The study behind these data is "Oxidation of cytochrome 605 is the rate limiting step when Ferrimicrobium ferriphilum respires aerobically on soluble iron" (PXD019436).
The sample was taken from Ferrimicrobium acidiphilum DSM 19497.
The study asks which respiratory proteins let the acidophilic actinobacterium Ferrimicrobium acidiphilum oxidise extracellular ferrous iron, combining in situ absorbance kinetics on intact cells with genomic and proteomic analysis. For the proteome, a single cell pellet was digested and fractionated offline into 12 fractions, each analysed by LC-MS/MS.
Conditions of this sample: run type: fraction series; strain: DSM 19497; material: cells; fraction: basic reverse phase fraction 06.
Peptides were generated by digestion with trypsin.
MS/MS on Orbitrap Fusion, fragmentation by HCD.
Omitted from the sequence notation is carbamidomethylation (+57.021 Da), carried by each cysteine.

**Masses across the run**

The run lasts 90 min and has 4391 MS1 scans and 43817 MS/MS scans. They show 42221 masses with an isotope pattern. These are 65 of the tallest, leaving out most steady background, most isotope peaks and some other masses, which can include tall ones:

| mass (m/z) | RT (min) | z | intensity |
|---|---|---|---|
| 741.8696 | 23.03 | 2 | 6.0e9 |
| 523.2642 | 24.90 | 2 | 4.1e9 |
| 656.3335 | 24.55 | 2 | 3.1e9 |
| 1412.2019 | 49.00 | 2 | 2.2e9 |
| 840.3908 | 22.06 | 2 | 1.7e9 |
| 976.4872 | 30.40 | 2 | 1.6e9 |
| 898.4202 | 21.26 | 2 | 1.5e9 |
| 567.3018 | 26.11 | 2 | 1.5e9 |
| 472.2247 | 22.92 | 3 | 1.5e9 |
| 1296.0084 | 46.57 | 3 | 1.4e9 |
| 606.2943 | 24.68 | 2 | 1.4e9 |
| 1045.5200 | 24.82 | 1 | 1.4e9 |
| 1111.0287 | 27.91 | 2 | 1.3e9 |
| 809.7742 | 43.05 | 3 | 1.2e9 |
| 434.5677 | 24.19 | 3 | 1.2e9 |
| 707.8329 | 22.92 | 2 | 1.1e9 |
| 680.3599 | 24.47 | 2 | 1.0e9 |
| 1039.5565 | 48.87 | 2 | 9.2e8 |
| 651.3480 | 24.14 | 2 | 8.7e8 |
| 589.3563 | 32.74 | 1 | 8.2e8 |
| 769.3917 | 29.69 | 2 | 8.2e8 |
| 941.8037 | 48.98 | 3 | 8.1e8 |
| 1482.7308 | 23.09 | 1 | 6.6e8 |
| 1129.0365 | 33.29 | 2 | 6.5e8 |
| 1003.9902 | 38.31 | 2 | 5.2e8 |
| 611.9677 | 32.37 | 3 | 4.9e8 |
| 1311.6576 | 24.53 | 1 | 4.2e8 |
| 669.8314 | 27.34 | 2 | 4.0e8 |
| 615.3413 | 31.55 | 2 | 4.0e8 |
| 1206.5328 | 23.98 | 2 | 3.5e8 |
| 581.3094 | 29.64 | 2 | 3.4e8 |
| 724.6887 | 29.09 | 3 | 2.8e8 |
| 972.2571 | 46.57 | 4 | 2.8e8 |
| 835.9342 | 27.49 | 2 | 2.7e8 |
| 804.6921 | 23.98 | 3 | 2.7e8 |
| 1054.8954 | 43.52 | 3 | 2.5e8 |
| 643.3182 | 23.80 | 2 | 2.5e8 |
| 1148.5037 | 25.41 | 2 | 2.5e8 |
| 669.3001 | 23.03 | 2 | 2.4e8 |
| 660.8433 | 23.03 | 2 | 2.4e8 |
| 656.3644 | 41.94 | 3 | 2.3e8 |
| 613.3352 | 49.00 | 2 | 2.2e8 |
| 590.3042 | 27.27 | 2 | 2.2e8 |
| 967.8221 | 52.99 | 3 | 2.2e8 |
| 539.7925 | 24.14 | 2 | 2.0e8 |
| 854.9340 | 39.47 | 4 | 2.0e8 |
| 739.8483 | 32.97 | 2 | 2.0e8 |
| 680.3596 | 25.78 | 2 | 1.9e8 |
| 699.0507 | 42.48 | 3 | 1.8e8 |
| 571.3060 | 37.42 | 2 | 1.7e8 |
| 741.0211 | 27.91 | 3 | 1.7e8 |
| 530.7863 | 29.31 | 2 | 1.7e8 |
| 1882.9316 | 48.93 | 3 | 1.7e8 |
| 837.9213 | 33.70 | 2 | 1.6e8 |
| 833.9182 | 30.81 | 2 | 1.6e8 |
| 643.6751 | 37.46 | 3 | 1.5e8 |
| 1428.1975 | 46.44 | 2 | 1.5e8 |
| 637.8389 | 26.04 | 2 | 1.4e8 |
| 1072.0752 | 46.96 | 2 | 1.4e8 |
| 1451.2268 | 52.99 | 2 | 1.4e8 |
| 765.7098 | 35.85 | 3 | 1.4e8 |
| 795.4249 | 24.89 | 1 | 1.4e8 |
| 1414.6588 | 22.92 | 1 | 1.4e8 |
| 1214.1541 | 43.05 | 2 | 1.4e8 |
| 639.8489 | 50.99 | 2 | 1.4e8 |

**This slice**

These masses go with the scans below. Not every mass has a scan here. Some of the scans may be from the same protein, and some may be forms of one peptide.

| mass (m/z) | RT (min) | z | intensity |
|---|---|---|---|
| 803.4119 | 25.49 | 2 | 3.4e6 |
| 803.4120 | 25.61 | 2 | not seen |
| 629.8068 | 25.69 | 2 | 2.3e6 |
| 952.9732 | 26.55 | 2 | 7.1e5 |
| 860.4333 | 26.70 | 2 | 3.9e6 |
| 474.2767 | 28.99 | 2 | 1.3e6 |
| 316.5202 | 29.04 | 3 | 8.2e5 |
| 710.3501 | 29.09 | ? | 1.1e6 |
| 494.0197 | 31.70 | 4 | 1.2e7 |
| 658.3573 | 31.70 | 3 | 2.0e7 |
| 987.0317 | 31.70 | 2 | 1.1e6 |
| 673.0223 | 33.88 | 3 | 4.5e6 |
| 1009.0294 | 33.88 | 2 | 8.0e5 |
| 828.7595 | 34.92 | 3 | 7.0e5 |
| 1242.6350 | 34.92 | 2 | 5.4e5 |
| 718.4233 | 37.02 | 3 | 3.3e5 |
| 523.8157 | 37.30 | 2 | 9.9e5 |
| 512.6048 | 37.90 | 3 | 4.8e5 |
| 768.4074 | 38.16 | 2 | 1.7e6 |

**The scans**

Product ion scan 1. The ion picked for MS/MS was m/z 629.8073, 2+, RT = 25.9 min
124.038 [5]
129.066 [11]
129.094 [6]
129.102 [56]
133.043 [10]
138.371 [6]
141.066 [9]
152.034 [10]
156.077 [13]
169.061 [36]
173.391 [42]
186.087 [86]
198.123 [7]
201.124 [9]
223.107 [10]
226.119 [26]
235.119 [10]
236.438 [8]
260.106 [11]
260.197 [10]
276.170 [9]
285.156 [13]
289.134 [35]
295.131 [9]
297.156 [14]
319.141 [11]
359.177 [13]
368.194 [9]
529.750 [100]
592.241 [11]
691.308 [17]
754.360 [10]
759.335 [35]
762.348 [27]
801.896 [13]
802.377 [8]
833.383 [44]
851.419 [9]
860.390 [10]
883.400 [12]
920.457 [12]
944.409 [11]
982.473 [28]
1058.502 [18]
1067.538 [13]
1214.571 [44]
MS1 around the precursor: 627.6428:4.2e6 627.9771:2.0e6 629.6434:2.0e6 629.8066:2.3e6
Likeliest peptide: ISPQAAVDASYH (prob. 99%)
Peak assignments:
ion	m/z
y1	156.077
y2	319.141
y5	592.241
y6	691.308
y7	762.348
y8	833.383
y10	1058.502
y10++	529.750
b2	201.124
y9-NH3	944.409
int PQA	297.156
int PQAA	368.194

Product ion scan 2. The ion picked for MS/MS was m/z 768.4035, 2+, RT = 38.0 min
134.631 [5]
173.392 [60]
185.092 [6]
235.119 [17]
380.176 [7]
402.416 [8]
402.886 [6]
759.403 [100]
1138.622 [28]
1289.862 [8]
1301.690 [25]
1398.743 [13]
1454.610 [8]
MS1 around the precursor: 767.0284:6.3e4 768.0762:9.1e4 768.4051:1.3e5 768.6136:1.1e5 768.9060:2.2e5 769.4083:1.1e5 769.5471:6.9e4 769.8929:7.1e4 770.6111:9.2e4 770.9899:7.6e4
Likeliest peptide: HPYTFSLFASIPR (prob. 90%)
Peak assignments:
ion	m/z
y10	1138.622
y11	1301.690
y12	1398.743
b2	235.119
b3-H2O	380.176
precursor-H2O++	759.403

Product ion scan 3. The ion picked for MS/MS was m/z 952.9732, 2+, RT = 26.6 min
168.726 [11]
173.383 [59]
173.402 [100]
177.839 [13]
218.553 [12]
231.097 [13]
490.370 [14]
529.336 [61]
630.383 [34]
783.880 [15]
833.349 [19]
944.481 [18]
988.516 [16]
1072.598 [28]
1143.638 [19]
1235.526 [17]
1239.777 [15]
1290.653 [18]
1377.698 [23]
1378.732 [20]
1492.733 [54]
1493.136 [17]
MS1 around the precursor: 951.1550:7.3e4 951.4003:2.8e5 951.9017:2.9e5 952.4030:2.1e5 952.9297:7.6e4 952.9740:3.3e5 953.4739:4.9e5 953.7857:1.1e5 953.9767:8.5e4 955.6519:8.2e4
Likeliest peptide: ANNIDSM[Oxidation]ASNQITPTAIK (prob. 90%)
Peak assignments:
ion	m/z
y5	529.336
y6	630.383
y10	1072.598
y11	1143.638
y13	1377.698
y14	1492.733
b8	833.349

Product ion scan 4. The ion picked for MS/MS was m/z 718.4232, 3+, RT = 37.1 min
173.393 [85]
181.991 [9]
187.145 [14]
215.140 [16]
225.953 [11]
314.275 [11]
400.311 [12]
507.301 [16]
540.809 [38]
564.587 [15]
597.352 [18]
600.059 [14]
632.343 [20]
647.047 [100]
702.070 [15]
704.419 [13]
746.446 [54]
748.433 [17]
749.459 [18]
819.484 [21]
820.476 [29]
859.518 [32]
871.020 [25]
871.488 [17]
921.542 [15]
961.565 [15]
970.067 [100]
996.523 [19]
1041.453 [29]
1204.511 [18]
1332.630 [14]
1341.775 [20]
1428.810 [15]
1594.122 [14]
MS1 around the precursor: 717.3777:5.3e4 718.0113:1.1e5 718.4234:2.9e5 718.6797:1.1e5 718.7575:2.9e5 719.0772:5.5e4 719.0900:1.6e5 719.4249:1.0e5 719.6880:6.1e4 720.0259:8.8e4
Likeliest peptide: ITPTAIKSPQSGLLTALVGSAK (prob. 90%)
Peak assignments:
ion	m/z
y8	746.446
y9	859.518
y14	1341.775
y15	1428.810
y18++	871.020
y19++	921.542
y20++	970.067
y20+++	647.047
b2	215.140
b14++	704.419
y20-NH3++	961.565
a2	187.145

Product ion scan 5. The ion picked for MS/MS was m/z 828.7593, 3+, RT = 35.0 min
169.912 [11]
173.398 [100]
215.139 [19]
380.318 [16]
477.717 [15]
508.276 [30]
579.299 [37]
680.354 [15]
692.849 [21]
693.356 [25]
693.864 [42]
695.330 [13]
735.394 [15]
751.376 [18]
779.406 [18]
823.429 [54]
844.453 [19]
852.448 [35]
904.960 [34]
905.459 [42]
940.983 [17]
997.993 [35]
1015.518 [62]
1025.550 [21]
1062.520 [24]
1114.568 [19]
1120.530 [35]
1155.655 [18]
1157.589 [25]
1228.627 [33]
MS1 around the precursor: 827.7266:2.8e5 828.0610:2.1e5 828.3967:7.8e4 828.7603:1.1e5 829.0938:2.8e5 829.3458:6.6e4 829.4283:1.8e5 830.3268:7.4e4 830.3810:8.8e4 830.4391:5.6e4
Likeliest peptide: ITADGSSIVGGQAVNVYTATAPYTK (prob. 90%)
Peak assignments:
ion	m/z
y4	508.276
y6	680.354
y8	852.448
y9	1015.518
y10	1114.568
y11	1228.627
b2	215.139
b9	844.453
b13	1157.589

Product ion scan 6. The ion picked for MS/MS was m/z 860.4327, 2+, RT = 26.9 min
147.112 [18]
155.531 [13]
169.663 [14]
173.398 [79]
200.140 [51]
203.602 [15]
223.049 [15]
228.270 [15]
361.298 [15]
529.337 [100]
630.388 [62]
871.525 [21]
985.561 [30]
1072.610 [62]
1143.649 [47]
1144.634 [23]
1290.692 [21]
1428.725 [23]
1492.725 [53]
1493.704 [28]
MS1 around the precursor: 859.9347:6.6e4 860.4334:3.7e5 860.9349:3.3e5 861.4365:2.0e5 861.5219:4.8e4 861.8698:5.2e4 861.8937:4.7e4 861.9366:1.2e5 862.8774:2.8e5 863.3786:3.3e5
Compared with scan 3, the neutral mass is about 185.08 Da lighter. Recurring here: scan 3's y5, y6, y10, y11 and y14.
Likeliest peptide: NIDSM[Oxidation]ASNQITPTAIK (prob. 99%)
Peak assignments:
ion	m/z
y1	147.112
y5	529.337
y6	630.388
y8	871.525
y9	985.561
y10	1072.610
y11	1143.649
y12	1290.692
y14	1492.725
a2	200.140

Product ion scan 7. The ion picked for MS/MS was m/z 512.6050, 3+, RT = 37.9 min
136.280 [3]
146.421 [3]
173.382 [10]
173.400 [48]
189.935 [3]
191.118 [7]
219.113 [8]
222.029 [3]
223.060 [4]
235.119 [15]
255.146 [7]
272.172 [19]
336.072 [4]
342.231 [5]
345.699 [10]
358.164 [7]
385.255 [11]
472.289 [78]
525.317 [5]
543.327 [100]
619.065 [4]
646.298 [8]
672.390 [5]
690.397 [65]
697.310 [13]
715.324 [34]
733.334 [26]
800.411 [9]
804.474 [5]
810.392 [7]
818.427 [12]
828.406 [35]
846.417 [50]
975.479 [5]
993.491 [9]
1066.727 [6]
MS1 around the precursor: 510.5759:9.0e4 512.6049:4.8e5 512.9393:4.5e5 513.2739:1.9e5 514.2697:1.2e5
Likeliest peptide: HPYTFSLFASIPR (prob. 99%)
Peak assignments:
ion	m/z
y2	272.172
y3	385.255
y4	472.289
y5	543.327
y6	690.397
y6++	345.699
b2	235.119
b5	646.298
b6	733.334
b7	846.417
b8	993.491
y2-NH3	255.146
y5-H2O	525.317
y6-H2O	672.390
b6-H2O	715.324
b6-H2O++	358.164
b7-H2O	828.406
b8-H2O	975.479
a7	818.427
int FA-CO	191.118
int FA	219.113

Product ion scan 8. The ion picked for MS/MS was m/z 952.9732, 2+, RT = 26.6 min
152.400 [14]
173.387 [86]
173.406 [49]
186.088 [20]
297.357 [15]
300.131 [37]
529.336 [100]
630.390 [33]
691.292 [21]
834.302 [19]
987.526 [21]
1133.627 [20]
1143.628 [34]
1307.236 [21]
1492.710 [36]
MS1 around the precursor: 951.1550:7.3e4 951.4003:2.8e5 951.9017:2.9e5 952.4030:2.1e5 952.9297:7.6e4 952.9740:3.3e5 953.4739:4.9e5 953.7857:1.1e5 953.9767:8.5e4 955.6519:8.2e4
The same precursor as scan 3 and at about the same time. Recurring here: that scan's y5, y6, y11 and y14.
Likeliest peptide: ANNIDSM[Oxidation]ASNQITPTAIK (prob. 90%)
Peak assignments:
ion	m/z
y5	529.336
y6	630.390
y11	1143.628
y14	1492.710
b2	186.088
b3	300.131

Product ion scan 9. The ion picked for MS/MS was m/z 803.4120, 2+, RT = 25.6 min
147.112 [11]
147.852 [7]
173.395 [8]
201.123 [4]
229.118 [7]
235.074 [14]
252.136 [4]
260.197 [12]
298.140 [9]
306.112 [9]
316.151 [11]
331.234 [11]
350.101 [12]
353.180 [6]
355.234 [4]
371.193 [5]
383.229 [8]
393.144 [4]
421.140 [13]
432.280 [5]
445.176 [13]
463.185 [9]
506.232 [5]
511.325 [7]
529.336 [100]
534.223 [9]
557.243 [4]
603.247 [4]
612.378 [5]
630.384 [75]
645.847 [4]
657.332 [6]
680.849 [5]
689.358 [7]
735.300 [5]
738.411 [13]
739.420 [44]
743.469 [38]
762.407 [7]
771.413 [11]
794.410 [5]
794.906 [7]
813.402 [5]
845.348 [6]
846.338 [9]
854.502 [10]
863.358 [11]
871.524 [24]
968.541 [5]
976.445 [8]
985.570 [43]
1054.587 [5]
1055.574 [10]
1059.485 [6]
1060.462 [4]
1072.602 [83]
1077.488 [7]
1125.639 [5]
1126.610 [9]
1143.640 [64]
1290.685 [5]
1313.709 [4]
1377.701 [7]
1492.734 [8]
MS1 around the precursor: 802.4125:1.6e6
Relative to scan 6, this peptide measures about 114.04 Da lighter. The peaks in common include scan 6's y5, y6, y8, y9, y10, y11, y12 and y14.
Likeliest peptide: IDSM[Oxidation]ASNQITPTAIK (prob. 99%)
Peak assignments:
ion	m/z
y1	147.112
y2	260.197
y3	331.234
y4	432.280
y5	529.336
y6	630.384
y7	743.469
y8	871.524
y9	985.570
y10	1072.602
y11	1143.640
y12	1290.685
y12++	645.847
y13	1377.701
y13++	689.358
y14	1492.734
b2	229.118
b3	316.151
b4	463.185
b5	534.223
b7	735.300
b8	863.358
b9	976.445
b10	1077.488
y5-H2O	511.325
y6-H2O	612.378
y8-NH3	854.502
y9-NH3	968.541
y10-H2O	1054.587
y10-NH3	1055.574
y11-H2O	1125.639
y11-NH3	1126.610
y13-CH4SO	1313.709
y13-NH3++	680.849
b3-H2O	298.140
b4-H2O	445.176
b6-H2O	603.247
b8-H2O	845.348
b8-NH3	846.338
b10-H2O	1059.485
b10-NH3	1060.462
a2	201.123
a5	506.232
precursor-CH4SO++	771.413
precursor-H2O++	794.410
precursor-NH3++	794.906
int SM[Oxidation]	235.074
int SM[Oxidation]A	306.112
int DSM[Oxidation]	350.101
int TPTA	371.193
int PTAI	383.229
int SM[Oxidation]AS	393.144
int DSM[Oxidation]A	421.140

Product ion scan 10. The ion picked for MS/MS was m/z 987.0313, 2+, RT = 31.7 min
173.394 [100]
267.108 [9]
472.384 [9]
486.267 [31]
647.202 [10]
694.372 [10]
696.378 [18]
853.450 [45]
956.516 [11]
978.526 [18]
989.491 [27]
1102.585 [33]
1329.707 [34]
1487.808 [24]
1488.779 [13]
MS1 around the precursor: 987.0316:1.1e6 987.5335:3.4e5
Likeliest peptide: GVLSSSLGAVLSAHHAPGNAK (prob. 90%)
Peak assignments:
ion	m/z
y5	486.267
y7	694.372
y10	989.491
y11	1102.585
y14	1329.707
b16	1487.808
precursor-NH3++	978.526

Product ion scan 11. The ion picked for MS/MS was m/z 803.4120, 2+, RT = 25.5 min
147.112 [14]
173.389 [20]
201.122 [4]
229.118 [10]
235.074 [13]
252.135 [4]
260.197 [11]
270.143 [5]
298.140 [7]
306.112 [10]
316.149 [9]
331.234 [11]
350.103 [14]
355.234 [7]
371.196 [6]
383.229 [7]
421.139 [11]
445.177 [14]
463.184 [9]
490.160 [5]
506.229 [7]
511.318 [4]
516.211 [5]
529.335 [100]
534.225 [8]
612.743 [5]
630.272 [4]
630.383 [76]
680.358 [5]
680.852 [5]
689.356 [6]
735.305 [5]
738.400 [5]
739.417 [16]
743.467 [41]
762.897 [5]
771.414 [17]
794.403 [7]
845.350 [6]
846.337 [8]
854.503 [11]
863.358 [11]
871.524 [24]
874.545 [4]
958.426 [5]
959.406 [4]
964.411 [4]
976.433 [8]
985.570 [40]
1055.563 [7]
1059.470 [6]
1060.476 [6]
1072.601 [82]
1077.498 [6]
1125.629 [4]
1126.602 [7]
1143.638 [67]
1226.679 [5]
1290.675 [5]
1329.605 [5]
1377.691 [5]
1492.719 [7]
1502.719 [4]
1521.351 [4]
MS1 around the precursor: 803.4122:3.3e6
The same precursor as scan 9 and at about the same time. Shared peaks include scan 9's y8, y9, y10, y11, y12, y13, y13++ and y14.
Likeliest peptide: IDSM[Oxidation]ASNQITPTAIK (prob. 99%)
Peak assignments:
ion	m/z
y1	147.112
y2	260.197
y3	331.234
y5	529.335
y6	630.383
y7	743.467
y8	871.524
y9	985.570
y10	1072.601
y11	1143.638
y12	1290.675
y13	1377.691
y13++	689.356
y14	1492.719
b2	229.118
b3	316.149
b4	463.184
b5	534.225
b7	735.305
b8	863.358
b9	976.433
b10	1077.498
y5-H2O	511.318
y8-NH3	854.503
y10-NH3	1055.563
y11-H2O	1125.629
y11-NH3	1126.602
y12-CH4SO	1226.679
y13-H2O++	680.358
b3-H2O	298.140
b4-H2O	445.177
b5-H2O	516.211
b8-H2O	845.350
b8-NH3	846.337
b9-H2O	958.426
b9-NH3	959.406
b10-H2O	1059.470
b13-NH3	1329.605
a2	201.122
a5	506.229
precursor-CH4SO++	771.414
precursor-H2O++	794.403
int SM[Oxidation]	235.074
int PTA-H2O	252.135
int PTA	270.143
int SM[Oxidation]A	306.112
int DSM[Oxidation]	350.103
int TPTA	371.196
int PTAI	383.229
int DSM[Oxidation]A	421.139
b10-H2O isotope	1060.476

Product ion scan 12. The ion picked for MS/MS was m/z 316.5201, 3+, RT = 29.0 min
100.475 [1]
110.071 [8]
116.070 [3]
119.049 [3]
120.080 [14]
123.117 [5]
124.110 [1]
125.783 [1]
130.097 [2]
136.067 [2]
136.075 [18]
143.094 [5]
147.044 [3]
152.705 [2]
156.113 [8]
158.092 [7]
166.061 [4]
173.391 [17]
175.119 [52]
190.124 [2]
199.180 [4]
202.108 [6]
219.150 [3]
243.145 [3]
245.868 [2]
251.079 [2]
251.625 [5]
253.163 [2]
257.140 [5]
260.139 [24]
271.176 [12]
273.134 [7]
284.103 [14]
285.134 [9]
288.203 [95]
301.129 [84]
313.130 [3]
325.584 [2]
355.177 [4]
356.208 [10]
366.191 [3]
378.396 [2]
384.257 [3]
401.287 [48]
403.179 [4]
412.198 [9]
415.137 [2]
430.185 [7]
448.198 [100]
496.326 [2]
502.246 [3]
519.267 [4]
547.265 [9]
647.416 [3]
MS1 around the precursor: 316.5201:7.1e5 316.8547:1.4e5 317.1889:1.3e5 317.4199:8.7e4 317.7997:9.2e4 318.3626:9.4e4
Likeliest peptide: YHFVIIR (prob. 99%)
Peak assignments:
ion	m/z
y1	175.119
y2	288.203
y3	401.287
b2	301.129
b3	448.198
b4	547.265
y1-NH3	158.092
y2-NH3	271.176
y3-NH3	384.257
b3-H2O	430.185
a2	273.134
a4	519.267
int HF-CO	257.140
int HF	285.134
imm. H	110.071
imm. F	120.080
imm. Y	136.075

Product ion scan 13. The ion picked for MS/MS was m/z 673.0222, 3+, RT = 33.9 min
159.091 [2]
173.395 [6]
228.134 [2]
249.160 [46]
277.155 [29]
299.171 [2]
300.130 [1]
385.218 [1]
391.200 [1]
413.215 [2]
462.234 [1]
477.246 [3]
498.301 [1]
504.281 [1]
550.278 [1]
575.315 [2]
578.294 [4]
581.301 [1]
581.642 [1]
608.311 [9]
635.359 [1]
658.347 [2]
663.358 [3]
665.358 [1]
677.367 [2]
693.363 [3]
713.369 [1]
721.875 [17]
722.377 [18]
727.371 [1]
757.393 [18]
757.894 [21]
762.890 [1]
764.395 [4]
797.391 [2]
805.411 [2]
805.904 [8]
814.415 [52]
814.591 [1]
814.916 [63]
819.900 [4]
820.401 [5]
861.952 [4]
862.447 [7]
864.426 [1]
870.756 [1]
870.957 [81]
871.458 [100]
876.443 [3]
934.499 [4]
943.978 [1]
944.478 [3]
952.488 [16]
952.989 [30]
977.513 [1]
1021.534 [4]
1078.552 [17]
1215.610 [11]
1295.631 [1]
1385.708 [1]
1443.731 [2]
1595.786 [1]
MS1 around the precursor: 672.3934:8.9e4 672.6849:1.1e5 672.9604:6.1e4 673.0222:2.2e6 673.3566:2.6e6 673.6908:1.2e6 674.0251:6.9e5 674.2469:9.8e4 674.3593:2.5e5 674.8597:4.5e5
Likeliest peptide: LYINAGGIHGSGLSVTSGWK (prob. 99%)
Peak assignments:
ion	m/z
y4	477.246
y5	578.294
y6	677.367
y7	764.395
y9	934.499
y10	1021.534
y11	1078.552
y12	1215.610
y12++	608.311
y14	1385.708
y14++	693.363
y15++	721.875
y16++	757.393
y18++	870.957
y19++	952.488
b2	277.155
b4	504.281
b5	575.315
y18-H2O++	861.952
y18-NH3++	862.447
y19-NH3++	943.978
a2	249.160
int IN	228.134
int INA	299.171
int NAGG	300.130
int YIN	391.200
int YINA	462.234
imm. W	159.091
y15++ isotope	722.377
y16++ isotope	757.894
y18++ isotope	871.458
y19-NH3++ isotope	944.478
y19++ isotope	952.989

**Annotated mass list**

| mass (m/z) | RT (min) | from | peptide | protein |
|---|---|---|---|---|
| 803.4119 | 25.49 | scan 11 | IDSM[Oxidation]ASNQITPTAIK | Lipoprotein (A0A0D8FT10) |
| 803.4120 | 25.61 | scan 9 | IDSM[Oxidation]ASNQITPTAIK | Lipoprotein (A0A0D8FT10) |
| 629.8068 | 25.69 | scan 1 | ISPQAAVDASYH | Lipoprotein (A0A0D8FT10) |
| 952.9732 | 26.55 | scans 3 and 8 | ANNIDSM[Oxidation]ASNQITPTAIK | Lipoprotein (A0A0D8FT10) |
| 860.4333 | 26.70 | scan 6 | NIDSM[Oxidation]ASNQITPTAIK | Lipoprotein (A0A0D8FT10) |
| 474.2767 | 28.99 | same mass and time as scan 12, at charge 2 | YHFVIIR | Lipoprotein (A0A0D8FT10) |
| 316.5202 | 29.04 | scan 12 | YHFVIIR | Lipoprotein (A0A0D8FT10) |
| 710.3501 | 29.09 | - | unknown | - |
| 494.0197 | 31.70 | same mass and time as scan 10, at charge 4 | GVLSSSLGAVLSAHHAPGNAK | Lipoprotein (A0A0D8FT10) |
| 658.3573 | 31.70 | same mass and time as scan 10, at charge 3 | GVLSSSLGAVLSAHHAPGNAK | Lipoprotein (A0A0D8FT10) |
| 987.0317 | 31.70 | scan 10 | GVLSSSLGAVLSAHHAPGNAK | Lipoprotein (A0A0D8FT10) |
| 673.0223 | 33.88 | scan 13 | LYINAGGIHGSGLSVTSGWK | Lipoprotein (A0A0D8FT10) |
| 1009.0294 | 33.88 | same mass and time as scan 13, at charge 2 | LYINAGGIHGSGLSVTSGWK | Lipoprotein (A0A0D8FT10) |
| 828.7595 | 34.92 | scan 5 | ITADGSSIVGGQAVNVYTATAPYTK | Lipoprotein (A0A0D8FT10) |
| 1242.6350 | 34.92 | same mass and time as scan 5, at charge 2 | ITADGSSIVGGQAVNVYTATAPYTK | Lipoprotein (A0A0D8FT10) |
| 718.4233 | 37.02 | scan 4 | ITPTAIKSPQSGLLTALVGSAK | Lipoprotein (A0A0D8FT10) |
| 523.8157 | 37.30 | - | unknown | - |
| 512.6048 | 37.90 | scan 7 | HPYTFSLFASIPR | gsiA1 |
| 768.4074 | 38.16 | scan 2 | HPYTFSLFASIPR | gsiA1 |

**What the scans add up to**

- Scans 1, 3, 4, 5, 6, 8, 9, 10, 11, 12 and 13: 9 peptides of Lipoprotein (FEAC_17750, A0A0D8FT10). These scans cover residues 44-55, 125-144, 152-209, 219-239 and 272-278 of its 307 residues.